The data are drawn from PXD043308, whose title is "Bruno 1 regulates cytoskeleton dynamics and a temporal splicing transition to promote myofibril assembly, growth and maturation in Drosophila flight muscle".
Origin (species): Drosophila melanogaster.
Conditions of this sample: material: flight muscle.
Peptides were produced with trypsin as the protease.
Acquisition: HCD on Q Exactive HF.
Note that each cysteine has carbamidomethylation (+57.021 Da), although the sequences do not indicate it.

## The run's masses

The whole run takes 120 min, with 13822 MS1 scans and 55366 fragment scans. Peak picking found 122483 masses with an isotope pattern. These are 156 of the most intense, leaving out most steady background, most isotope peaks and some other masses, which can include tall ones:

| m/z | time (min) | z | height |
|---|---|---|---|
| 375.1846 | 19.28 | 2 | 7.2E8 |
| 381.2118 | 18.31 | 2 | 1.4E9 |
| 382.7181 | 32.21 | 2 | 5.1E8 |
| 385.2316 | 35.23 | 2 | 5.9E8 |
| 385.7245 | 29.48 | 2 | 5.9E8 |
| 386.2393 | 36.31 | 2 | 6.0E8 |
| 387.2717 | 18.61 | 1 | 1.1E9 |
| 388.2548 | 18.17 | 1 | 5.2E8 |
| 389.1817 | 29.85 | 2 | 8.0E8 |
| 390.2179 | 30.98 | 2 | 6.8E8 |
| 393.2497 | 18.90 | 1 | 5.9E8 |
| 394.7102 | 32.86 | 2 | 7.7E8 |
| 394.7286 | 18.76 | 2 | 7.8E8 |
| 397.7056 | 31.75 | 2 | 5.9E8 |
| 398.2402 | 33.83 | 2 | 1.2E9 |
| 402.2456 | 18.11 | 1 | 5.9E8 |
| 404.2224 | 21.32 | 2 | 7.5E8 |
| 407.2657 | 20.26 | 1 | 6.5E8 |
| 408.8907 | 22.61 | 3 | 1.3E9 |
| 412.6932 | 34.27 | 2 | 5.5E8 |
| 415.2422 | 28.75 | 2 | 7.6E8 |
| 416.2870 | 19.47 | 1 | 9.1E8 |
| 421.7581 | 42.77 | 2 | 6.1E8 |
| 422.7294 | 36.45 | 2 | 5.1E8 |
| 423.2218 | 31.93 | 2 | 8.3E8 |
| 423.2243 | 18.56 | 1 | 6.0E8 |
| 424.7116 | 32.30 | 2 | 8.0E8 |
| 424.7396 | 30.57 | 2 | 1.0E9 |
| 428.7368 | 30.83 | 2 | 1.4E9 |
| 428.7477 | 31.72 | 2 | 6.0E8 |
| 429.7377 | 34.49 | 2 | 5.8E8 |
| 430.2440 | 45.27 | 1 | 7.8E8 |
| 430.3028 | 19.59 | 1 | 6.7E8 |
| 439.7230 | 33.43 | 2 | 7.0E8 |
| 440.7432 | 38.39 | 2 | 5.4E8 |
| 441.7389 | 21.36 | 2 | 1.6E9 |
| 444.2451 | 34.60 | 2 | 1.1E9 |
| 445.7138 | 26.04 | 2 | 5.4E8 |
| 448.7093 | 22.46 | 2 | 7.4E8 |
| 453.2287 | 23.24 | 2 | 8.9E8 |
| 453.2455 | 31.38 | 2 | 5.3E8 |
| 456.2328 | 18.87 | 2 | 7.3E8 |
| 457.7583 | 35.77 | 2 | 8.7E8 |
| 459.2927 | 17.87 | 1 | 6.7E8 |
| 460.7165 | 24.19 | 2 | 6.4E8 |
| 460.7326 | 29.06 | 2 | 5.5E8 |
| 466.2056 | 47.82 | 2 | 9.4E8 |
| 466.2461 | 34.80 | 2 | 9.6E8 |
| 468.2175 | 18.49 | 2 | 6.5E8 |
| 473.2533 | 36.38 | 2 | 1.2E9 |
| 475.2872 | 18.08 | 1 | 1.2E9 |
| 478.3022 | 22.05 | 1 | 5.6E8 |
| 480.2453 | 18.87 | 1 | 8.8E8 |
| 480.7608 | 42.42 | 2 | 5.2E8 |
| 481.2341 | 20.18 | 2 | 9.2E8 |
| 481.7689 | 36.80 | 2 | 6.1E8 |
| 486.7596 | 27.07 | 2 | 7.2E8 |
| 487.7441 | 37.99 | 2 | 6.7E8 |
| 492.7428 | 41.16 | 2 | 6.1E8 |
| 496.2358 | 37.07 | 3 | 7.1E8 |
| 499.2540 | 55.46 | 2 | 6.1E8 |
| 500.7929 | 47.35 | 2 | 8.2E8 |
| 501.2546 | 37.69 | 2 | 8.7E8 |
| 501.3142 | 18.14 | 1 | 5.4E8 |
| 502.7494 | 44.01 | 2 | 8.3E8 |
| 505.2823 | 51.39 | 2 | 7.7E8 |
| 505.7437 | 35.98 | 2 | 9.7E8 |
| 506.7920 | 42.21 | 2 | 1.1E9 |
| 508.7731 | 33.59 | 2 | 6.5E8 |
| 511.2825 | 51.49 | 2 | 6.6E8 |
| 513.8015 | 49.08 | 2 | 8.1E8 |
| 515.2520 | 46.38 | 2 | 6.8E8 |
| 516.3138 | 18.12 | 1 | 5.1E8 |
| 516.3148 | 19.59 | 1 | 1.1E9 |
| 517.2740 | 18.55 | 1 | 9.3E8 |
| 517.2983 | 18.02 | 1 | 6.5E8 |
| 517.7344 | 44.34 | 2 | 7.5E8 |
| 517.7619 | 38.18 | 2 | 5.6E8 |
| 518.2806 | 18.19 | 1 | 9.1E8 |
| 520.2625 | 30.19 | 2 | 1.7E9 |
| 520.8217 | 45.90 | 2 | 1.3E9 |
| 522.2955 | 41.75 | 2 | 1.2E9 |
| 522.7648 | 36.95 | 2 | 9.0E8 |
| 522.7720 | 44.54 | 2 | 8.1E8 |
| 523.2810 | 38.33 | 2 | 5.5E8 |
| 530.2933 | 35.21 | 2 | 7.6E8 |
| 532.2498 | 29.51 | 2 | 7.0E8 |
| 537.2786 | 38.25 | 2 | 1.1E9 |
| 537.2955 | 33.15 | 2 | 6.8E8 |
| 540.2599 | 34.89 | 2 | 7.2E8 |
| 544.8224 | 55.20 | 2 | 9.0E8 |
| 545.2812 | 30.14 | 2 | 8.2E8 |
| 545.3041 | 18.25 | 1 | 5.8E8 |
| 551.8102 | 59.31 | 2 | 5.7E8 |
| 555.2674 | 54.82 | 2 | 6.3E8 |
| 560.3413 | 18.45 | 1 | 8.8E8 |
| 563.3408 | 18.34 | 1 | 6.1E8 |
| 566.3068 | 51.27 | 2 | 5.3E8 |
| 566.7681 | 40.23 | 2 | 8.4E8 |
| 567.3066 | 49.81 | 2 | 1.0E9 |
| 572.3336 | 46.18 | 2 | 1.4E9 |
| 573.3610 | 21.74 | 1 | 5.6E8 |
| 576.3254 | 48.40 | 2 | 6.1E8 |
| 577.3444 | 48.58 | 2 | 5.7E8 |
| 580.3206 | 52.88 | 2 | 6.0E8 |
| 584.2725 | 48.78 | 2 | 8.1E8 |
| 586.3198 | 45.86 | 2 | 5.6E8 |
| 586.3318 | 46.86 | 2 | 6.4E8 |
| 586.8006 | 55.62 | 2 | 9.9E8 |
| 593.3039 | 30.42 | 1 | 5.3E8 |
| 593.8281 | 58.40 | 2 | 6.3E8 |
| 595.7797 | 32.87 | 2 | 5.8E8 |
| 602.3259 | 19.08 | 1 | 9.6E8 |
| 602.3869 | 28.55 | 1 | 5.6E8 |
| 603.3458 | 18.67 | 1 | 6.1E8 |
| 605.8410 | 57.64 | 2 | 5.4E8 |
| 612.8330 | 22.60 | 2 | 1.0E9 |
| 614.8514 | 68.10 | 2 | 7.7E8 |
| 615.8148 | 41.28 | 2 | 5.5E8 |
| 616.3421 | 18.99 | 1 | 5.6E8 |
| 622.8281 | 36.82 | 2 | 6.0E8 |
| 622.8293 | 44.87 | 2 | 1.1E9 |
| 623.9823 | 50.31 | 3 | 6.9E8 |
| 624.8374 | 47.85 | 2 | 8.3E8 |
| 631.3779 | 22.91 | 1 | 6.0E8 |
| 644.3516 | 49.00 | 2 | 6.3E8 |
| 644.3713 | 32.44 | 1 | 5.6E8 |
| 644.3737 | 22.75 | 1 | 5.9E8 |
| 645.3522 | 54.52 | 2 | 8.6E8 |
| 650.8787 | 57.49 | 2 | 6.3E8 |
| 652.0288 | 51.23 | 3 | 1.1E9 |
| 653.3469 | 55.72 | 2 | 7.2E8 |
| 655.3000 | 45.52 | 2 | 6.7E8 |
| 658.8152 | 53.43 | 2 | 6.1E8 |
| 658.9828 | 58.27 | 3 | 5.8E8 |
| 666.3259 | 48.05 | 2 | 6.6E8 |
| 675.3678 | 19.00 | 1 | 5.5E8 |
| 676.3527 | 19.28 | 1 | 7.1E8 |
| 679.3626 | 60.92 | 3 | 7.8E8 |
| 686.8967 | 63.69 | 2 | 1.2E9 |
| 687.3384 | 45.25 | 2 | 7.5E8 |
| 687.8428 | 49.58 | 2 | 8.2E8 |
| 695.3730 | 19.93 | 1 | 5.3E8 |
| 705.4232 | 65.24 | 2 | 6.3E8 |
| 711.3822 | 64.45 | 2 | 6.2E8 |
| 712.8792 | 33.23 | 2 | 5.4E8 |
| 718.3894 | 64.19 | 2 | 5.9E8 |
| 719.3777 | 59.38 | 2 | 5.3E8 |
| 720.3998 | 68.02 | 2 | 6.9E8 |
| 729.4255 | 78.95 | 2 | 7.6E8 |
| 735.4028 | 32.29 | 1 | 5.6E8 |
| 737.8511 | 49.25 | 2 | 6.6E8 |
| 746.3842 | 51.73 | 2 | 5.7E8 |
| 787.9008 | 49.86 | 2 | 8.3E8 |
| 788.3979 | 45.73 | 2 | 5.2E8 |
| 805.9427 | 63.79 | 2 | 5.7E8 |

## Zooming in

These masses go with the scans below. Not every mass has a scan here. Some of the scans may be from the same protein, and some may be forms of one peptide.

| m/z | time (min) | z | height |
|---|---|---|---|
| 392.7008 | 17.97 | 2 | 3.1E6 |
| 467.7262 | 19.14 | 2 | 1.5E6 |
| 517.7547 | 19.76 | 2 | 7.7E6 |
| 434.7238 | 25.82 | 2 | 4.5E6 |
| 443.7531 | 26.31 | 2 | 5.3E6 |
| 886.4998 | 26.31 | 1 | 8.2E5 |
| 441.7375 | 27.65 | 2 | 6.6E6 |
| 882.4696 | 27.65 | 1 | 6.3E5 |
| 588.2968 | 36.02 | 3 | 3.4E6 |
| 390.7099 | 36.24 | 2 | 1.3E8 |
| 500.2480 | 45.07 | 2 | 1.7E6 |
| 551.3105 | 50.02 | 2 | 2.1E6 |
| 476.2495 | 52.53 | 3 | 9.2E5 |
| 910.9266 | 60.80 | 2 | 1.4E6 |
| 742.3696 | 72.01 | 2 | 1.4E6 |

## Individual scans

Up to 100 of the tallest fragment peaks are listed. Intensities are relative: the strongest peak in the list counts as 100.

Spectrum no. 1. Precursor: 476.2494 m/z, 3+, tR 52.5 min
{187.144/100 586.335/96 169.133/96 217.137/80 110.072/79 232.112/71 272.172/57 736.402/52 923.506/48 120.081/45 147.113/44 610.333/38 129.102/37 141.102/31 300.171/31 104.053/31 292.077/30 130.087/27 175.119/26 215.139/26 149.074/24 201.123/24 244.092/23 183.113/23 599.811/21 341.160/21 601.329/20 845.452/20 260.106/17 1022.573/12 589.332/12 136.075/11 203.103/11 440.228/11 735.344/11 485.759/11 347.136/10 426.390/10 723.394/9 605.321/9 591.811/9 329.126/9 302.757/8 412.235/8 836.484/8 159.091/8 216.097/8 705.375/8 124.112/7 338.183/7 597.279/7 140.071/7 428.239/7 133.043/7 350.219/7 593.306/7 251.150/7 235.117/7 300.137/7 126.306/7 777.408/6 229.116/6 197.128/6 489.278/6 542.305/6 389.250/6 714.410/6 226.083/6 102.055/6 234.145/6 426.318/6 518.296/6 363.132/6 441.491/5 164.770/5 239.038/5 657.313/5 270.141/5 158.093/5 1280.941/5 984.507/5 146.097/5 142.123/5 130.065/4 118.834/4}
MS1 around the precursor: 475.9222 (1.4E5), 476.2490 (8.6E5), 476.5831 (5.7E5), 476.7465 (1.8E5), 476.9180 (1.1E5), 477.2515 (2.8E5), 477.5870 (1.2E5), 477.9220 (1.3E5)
Marked peaks:
mz,ion
147.113,y1+
489.278,y4+
586.335,y5+
723.394,y6+
836.484,y7+
923.506,y8+
1022.573,y9+
591.811,y10++
129.102,y1-H2O+
130.087,y1-NH3+
217.137,a2+
329.126,internal CVS-H2O
338.183,internal SLH
341.160,internal PGW
347.136,internal CVS
440.228,internal PGWV
104.053,Imm-M
110.072,Imm-H
133.043,Imm-C(cam)
159.091,Imm-W
Proposed sequence: IMCVSLHPGWVK
Conf.: 99%
Source protein: LD36273p (sni, Q9W3H4)

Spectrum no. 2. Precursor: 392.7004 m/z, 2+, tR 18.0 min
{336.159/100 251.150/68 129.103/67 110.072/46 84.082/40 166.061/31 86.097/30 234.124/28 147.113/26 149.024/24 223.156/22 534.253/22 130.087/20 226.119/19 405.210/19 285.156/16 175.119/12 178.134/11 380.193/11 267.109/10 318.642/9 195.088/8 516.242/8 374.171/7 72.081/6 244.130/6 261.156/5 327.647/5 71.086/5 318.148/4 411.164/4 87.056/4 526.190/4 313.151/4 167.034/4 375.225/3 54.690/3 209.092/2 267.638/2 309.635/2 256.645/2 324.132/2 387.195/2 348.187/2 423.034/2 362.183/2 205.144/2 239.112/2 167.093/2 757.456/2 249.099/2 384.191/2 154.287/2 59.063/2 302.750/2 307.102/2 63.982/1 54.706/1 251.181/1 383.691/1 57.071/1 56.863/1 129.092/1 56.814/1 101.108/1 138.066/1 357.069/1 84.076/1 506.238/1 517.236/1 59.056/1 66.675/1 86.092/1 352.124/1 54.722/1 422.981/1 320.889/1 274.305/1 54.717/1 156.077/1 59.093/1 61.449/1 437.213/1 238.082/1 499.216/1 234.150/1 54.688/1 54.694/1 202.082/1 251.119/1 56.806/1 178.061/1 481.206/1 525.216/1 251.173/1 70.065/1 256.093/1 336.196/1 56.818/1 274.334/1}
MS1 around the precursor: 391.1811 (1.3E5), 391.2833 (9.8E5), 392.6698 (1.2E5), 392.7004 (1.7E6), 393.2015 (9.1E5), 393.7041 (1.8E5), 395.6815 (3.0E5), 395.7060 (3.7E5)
Marked peaks:
mz,ion
147.113,y1+
261.156,y2+
348.187,y3+
405.210,y4+
534.253,y5+
336.159,y6++
251.150,b2+
380.193,b3+
437.213,b4+
129.103,y1-H2O+
130.087,y1-NH3+
244.130,y2-NH3+
387.195,y4-H2O+
516.242,y5-H2O+
327.647,y6-NH3++
362.183,b3-H2O+
506.238,b5-H2O+
223.156,a2+
384.191,precursor-NH3++
202.082,internal SN
239.112,internal HE-CO
249.099,internal HE-H2O
267.109,internal HE
324.132,internal HEG
411.164,internal HEGS
84.082,Imm-K-NH3
86.097,Imm-L/I
87.056,Imm-N
101.108,Imm-K
110.072,Imm-H
Proposed sequence: LHEGSNK
Conf.: 99%
Source protein: SD17025p (Dmel\CG7632, Q9VP50)

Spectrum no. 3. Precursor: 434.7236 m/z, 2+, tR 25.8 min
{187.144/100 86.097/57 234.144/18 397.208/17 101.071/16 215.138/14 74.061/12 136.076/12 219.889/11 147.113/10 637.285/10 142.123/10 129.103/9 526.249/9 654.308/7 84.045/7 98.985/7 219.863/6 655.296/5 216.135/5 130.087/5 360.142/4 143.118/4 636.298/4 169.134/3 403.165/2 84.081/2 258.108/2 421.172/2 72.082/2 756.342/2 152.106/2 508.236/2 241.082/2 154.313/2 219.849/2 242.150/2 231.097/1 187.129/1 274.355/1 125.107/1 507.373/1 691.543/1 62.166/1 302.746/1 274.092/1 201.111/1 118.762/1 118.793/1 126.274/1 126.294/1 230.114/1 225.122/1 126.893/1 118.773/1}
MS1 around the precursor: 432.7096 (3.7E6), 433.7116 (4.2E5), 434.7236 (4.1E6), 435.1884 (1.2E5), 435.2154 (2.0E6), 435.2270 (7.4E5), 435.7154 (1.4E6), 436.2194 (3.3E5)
Marked peaks:
mz,ion
147.113,y1+
234.144,y2+
397.208,y3+
526.249,y4+
654.308,y5+
215.138,b2+
129.103,y1-H2O+
130.087,y1-NH3+
216.135,y2-H2O+
508.236,y4-H2O+
636.298,y5-H2O+
637.285,y5-NH3+
74.061,a1+
187.144,a2+
230.114,internal QE-CO
242.150,internal LQ
258.108,internal QE
421.172,internal QEY
84.045,Imm-E-H2O
84.081,Imm-K-NH3
86.097,Imm-L/I
101.071,Imm-Q
136.076,Imm-Y
Proposed sequence: TLQEYSK
Conf.: 99%
Source protein: IP16893p (CG34242-RA, A1A6X2)

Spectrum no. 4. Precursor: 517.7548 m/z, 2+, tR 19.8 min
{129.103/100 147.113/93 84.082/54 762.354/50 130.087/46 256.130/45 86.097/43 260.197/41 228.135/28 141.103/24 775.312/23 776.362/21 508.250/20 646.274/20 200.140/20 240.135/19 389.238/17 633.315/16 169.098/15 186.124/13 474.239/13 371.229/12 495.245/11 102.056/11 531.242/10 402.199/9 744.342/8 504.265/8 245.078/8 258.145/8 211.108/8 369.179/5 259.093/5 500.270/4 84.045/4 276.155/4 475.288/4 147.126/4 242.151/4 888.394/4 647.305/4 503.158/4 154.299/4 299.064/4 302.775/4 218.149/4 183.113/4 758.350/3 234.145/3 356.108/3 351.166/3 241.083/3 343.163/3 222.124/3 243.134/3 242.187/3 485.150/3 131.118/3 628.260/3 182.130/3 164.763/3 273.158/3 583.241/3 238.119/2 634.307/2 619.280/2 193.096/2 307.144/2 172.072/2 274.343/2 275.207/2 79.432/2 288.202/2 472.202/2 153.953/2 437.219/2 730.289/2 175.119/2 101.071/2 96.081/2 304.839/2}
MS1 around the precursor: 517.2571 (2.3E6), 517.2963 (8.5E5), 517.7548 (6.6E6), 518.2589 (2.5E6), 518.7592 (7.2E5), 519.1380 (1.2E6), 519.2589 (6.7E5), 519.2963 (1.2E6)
Marked peaks:
mz,ion
147.113,y1+
260.197,y2+
389.238,y3+
504.265,y4+
474.239,y9++
531.242,b6+
646.274,b7+
775.312,b8+
888.394,b9+
129.103,y1-H2O+
130.087,y1-NH3+
242.187,y2-H2O+
371.229,y3-H2O+
369.179,b4-H2O+
628.260,b7-H2O+
228.135,internal AVG
84.045,Imm-E-H2O
84.082,Imm-K-NH3
86.097,Imm-L/I
102.056,Imm-E
Proposed sequence: SEAVGSDEIK
Conf.: 65%
Other contenders: KADDTDLEK (20%); other (15%)
Source protein: Supporter of activation of yellow protein (e(y)3, Q9VWF2), if the peptide is right

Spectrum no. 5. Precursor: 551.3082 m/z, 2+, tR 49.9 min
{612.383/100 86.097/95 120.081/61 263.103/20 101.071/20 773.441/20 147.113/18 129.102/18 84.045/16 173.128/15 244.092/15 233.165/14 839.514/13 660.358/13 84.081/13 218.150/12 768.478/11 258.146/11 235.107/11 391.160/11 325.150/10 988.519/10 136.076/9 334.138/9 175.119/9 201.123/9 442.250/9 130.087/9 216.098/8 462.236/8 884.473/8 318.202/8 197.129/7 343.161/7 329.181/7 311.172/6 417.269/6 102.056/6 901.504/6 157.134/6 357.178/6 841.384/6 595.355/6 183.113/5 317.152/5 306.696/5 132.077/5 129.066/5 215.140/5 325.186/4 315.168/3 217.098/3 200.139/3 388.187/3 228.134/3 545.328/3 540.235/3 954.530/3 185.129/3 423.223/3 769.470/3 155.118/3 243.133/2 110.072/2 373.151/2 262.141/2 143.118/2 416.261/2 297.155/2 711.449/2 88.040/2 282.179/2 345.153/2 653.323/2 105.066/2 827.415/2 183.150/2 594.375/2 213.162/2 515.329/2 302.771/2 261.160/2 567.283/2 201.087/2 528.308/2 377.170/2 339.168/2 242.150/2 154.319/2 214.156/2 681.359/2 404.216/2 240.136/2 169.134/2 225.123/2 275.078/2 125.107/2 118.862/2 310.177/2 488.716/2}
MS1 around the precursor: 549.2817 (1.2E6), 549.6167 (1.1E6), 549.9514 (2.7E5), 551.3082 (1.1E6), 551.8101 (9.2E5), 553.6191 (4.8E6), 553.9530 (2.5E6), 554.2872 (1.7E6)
Marked peaks:
mz,ion
175.119,y1+
416.261,y4+
515.329,y5+
612.383,y6+
306.696,y6++
711.449,y7+
768.478,y8+
839.514,y9+
954.530,y10+
263.103,b2+
334.138,b3+
391.160,b4+
595.355,y6-NH3+
373.151,b4-H2O+
235.107,a2+
101.071,internal AG-CO
129.066,internal AG
157.134,internal AI-CO
169.134,internal VP-CO
185.129,internal AI
197.129,internal VP
228.134,internal AGV
242.150,internal GAI
244.092,internal DAG
325.186,internal AGVP
343.161,internal DAGV
86.097,Imm-L/I
88.040,Imm-D
120.081,Imm-F
Proposed sequence: FDAGVPVGAIR
Conf.: 99%
Source protein: Protein unzipped (uzip, P10379)

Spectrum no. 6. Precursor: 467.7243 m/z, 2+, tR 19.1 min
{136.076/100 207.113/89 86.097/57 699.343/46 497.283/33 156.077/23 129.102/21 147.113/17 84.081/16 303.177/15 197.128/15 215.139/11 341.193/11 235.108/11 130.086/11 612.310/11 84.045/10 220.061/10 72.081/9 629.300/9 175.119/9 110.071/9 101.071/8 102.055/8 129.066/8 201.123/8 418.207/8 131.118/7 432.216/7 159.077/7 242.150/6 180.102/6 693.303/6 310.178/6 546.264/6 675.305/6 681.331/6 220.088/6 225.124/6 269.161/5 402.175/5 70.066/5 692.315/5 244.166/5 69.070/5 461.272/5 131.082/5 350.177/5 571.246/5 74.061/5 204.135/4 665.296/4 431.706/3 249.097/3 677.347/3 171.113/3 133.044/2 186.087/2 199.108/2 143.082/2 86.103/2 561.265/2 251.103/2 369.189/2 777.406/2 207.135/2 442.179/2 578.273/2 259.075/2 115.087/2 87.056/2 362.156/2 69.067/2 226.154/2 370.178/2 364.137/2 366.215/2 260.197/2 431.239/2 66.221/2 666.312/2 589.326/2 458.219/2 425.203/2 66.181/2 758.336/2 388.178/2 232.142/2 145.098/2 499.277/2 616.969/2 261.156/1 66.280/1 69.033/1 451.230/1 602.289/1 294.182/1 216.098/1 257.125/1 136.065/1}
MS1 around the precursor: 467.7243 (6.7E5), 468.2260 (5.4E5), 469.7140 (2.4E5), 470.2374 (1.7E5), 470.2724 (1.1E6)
Marked peaks:
mz,ion
175.119,y1+
232.142,y2+
303.177,y3+
418.207,y4+
546.264,y5+
693.303,y6+
242.150,b2+
629.300,y6-CH4SO+
402.175,y7-H2O++
225.124,b2-NH3+
84.045,Imm-Q-NH3
86.097,Imm-L/I
101.071,Imm-Q
Proposed sequence: IQM[Oxidation]QDAGR
Conf.: 90%
Source protein: Mitochondrial glutamate carrier 2 (GC1, Q9VGF7)

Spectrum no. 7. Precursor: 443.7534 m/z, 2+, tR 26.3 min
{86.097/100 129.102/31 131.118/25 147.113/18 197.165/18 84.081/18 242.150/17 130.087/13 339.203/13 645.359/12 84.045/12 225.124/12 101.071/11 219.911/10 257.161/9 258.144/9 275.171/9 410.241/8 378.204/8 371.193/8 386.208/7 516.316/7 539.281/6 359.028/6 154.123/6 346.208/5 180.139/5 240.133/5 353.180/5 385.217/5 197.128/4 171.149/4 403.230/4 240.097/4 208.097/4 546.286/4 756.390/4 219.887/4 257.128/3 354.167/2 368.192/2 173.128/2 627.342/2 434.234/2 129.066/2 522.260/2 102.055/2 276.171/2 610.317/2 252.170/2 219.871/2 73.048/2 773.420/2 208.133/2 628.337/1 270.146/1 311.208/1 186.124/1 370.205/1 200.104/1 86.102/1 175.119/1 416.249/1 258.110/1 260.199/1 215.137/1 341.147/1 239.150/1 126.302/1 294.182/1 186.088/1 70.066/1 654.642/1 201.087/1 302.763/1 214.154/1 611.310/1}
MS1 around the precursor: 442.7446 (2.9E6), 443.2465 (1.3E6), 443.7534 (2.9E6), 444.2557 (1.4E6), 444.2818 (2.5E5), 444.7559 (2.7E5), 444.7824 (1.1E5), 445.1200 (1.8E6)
Marked peaks:
mz,ion
147.113,y1+
275.171,y2+
403.230,y3+
516.316,y4+
645.359,y5+
773.420,y6+
242.150,b2+
371.193,b3+
129.102,y1-H2O+
130.087,y1-NH3+
257.161,y2-H2O+
258.144,y2-NH3+
385.217,y3-H2O+
386.208,y3-NH3+
627.342,y5-H2O+
628.337,y5-NH3+
756.390,y6-NH3+
378.204,y6-H2O++
225.124,b2-NH3+
353.180,b3-H2O+
354.167,b3-NH3+
214.154,a2+
240.097,internal QE-H2O
257.128,internal QQ
258.110,internal QE
84.045,Imm-E-H2O
84.081,Imm-K-NH3
86.097,Imm-L/I
101.071,Imm-Q
102.055,Imm-E
Proposed sequence: LQELQQK
Conf.: 99%
Source protein: IP09348p (Dmel\CG13144, Q9VKU4)

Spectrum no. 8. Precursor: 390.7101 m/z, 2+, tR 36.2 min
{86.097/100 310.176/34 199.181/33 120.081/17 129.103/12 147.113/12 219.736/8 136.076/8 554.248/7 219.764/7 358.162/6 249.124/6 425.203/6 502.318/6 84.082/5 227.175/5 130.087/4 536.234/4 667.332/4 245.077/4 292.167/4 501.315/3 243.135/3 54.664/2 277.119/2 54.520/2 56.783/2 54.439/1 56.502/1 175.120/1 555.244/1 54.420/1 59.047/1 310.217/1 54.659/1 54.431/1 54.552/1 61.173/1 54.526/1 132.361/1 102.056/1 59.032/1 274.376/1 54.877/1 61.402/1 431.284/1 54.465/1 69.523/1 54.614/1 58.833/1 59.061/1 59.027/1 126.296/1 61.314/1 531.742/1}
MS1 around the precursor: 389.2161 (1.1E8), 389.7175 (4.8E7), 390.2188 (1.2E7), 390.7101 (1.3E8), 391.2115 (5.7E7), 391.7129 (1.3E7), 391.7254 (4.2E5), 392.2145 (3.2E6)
Marked peaks: nothing assigned
Proposed sequence: no confident match

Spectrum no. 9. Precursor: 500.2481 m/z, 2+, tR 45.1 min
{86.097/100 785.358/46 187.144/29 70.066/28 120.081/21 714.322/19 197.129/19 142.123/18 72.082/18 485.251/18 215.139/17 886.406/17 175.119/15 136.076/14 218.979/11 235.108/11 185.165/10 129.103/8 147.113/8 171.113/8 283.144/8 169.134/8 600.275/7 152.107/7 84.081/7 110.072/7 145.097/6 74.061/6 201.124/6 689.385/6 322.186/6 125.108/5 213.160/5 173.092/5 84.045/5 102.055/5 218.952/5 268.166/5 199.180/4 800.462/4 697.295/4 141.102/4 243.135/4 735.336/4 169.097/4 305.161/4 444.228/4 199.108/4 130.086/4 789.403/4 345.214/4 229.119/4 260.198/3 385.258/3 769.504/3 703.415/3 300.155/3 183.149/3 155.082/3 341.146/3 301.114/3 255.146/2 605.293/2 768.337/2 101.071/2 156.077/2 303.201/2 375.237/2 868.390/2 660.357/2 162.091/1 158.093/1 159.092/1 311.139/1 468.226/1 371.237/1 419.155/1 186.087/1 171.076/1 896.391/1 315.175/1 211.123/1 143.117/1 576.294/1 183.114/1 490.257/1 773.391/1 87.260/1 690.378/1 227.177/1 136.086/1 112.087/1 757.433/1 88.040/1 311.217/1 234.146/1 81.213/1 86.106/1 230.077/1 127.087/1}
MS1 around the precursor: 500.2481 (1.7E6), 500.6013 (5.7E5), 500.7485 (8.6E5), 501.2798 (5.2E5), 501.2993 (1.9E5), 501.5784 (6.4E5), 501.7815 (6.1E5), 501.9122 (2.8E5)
Marked peaks:
mz,ion
175.119,y1+
322.186,y2+
485.251,y3+
600.275,y4+
714.322,y5+
785.358,y6+
886.406,y7+
215.139,b2+
158.093,y1-NH3+
305.161,y2-NH3+
468.226,y3-NH3+
697.295,y5-NH3+
768.337,y6-NH3+
868.390,y7-H2O+
197.129,b2-H2O+
268.166,b3-H2O+
187.144,a2+
145.097,internal TA-CO
155.082,internal TA-H2O
173.092,internal TA
186.087,internal AN
230.077,internal ND
283.144,internal YF-CO
301.114,internal AND
311.139,internal YF
74.061,Imm-T
86.097,Imm-L/I
88.040,Imm-D
112.087,Imm-R-NH3
120.081,Imm-F
136.076,Imm-Y
Proposed sequence: LTANDYFR
Conf.: 99%
Source protein: Mitochondrial glutamate carrier 2 (GC1, Q9VGF7)

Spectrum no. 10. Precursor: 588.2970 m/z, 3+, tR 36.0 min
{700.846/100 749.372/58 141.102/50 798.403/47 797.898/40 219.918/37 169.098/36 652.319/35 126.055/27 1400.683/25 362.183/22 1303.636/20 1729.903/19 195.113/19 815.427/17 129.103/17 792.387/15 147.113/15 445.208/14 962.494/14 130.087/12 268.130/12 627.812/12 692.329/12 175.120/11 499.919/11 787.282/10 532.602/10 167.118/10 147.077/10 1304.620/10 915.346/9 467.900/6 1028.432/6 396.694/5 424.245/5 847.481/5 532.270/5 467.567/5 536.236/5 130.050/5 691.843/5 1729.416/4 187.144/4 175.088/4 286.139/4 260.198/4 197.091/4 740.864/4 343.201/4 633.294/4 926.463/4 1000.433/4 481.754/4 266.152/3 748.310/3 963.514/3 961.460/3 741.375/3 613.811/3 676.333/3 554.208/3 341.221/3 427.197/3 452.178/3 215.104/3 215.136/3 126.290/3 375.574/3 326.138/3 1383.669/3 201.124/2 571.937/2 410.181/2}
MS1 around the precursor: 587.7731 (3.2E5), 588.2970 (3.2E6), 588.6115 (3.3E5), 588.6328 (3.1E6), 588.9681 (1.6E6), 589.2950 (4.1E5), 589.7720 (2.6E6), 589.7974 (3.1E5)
Marked peaks: nothing assigned
Proposed sequence: unknown

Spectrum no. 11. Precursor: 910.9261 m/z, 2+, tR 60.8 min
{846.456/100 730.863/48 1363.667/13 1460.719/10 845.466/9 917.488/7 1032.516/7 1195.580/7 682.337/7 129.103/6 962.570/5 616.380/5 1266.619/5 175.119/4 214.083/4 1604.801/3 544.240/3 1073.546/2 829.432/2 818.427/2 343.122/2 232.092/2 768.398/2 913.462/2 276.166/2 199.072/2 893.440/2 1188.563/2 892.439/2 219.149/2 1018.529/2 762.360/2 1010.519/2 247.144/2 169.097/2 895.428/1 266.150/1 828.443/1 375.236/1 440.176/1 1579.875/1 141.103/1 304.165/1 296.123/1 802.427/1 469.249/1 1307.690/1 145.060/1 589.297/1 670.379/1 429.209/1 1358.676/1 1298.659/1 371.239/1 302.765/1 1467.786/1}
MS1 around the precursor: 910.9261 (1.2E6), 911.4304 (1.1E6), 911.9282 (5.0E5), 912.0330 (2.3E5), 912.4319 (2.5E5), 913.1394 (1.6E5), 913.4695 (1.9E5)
Marked peaks:
mz,ion
175.119,y1+
276.166,y2+
375.236,y3+
616.380,y5+
917.488,y7+
1032.516,y8+
1195.580,y9+
1266.619,y10+
1363.667,y11+
682.337,y11++
1460.719,y12+
730.863,y12++
145.060,b2+
232.092,b3+
214.083,b3-H2O+
343.122,b4-H2O+
440.176,b5-H2O+
141.103,internal PA-CO
169.097,internal PA
266.150,internal PPA
544.240,internal PPAYD
Proposed sequence: SGSEPPAYDWDQLVTR
Conf.: 99%
Source protein: SD17025p (Dmel\CG7632, Q9VP50)

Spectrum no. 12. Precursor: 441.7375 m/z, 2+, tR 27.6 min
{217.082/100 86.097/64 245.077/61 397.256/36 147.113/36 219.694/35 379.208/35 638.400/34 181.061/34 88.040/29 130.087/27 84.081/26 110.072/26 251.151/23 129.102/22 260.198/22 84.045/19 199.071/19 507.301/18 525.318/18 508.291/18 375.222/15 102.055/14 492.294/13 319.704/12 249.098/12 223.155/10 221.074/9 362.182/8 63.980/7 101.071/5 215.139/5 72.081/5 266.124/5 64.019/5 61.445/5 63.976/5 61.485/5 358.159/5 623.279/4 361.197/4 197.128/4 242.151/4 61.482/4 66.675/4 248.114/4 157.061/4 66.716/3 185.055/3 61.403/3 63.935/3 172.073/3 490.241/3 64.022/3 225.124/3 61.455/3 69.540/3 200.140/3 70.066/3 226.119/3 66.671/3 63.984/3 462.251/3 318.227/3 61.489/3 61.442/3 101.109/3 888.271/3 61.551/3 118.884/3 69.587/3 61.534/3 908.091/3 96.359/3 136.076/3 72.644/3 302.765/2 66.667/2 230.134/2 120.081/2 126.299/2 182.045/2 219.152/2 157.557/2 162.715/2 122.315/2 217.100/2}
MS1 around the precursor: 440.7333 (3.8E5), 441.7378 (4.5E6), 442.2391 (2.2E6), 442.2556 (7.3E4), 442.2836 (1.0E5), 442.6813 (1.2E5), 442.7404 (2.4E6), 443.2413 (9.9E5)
Marked peaks:
mz,ion
147.113,y1+
260.198,y2+
397.256,y3+
525.318,y4+
638.400,y5+
319.704,y5++
245.077,b2+
358.159,b3+
623.279,b5+
129.102,y1-H2O+
130.087,y1-NH3+
507.301,y4-H2O+
508.291,y4-NH3+
375.222,y6-H2O++
88.040,a1+
217.082,a2+
223.155,internal HI-CO
242.151,internal LQ
251.151,internal HI
266.124,internal QH
379.208,internal LQH
492.294,internal LQHI
84.045,Imm-E-H2O
84.081,Imm-K-NH3
86.097,Imm-L/I
101.071,Imm-Q
101.109,Imm-K
102.055,Imm-E
110.072,Imm-H
Proposed sequence: DELQHIK
Conf.: 99%
Source protein: IP16893p (CG34242-RA, A1A6X2)

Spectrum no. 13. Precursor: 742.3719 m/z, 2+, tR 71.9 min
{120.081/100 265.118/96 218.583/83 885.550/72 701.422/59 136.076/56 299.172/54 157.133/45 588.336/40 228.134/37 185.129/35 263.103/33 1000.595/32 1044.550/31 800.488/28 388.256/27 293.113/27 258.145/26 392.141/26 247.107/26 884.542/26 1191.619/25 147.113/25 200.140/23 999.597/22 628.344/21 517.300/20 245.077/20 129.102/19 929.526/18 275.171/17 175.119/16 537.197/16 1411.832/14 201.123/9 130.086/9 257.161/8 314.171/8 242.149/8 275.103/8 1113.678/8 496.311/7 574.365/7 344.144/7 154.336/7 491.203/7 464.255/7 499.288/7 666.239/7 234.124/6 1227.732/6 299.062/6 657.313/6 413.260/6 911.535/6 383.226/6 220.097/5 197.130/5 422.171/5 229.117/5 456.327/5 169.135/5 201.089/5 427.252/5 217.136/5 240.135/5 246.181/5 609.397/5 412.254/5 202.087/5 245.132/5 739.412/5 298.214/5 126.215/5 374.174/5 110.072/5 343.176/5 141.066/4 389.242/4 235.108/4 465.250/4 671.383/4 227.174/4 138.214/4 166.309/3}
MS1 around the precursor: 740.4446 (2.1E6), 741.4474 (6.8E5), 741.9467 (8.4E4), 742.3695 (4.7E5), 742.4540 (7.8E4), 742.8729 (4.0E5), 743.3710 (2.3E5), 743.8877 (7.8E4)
Marked peaks:
mz,ion
147.113,y1+
275.171,y2+
388.256,y3+
517.300,y4+
588.336,y5+
701.422,y6+
800.488,y7+
929.526,y8+
1044.550,y9+
1191.619,y10+
293.113,b2+
129.102,y1-H2O+
130.086,y1-NH3+
257.161,y2-H2O+
258.145,y2-NH3+
499.288,y4-H2O+
275.103,b2-H2O+
422.171,b3-H2O+
537.197,b4-H2O+
666.239,b5-H2O+
265.118,a2+
157.133,internal LA-CO
185.129,internal LA
201.089,internal AE
201.123,internal EV-CO
229.117,internal EV
235.108,internal FD-CO
242.149,internal LQ
245.077,internal DE
263.103,internal FD
314.171,internal LAE
344.144,internal DEV
427.252,internal LAEL
120.081,Imm-F
136.076,Imm-Y
Proposed sequence: EYFDEVLAELQK
Conf.: 99%
Source protein: SD17025p (Dmel\CG7632, Q9VP50)

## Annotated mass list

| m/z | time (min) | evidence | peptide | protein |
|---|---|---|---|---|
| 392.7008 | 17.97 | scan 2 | LHEGSNK | SD17025p (Q9VP50) |
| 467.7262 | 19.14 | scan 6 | IQM[Oxidation]QDAGR | GC1 |
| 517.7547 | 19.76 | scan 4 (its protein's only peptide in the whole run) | SEAVGSDEIK (uncertain) | e(y)3, if the peptide is right (rests on one peptide) |
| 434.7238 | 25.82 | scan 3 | TLQEYSK | IP16893p (A1A6X2) |
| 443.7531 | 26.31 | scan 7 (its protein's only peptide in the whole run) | LQELQQK | IP09348p (Q9VKU4) (rests on one peptide) |
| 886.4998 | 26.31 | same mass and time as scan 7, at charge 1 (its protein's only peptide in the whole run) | LQELQQK | IP09348p (Q9VKU4) (rests on one peptide) |
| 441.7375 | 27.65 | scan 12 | DELQHIK | IP16893p (A1A6X2) |
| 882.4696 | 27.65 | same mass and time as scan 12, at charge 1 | DELQHIK | IP16893p (A1A6X2) |
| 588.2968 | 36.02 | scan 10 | unassigned | - |
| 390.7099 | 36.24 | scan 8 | unassigned | - |
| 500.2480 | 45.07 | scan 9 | LTANDYFR | GC1 |
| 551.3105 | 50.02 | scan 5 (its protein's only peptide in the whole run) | FDAGVPVGAIR | uzip (rests on one peptide) |
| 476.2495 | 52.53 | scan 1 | IMCVSLHPGWVK | sni |
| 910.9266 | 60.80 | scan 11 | SGSEPPAYDWDQLVTR | SD17025p (Q9VP50) |
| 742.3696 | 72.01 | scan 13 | EYFDEVLAELQK | SD17025p (Q9VP50) |

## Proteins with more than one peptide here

- Scans 2, 11 and 13: 3 peptides of SD17025p (Dmel\CG7632, Q9VP50). These scans cover residues 188-210 and 282-293 of its 330 residues.
- Scans 3 and 12: 2 peptides of IP16893p (CG34242-RA, A1A6X2). These scans cover residues 40-46 and 50-56 of its 58 residues.
- Scans 6 and 9: 2 peptides of Mitochondrial glutamate carrier 2 (GC1, Q9VGF7). These scans cover residues 100-107 and 145-152 of its 321 residues.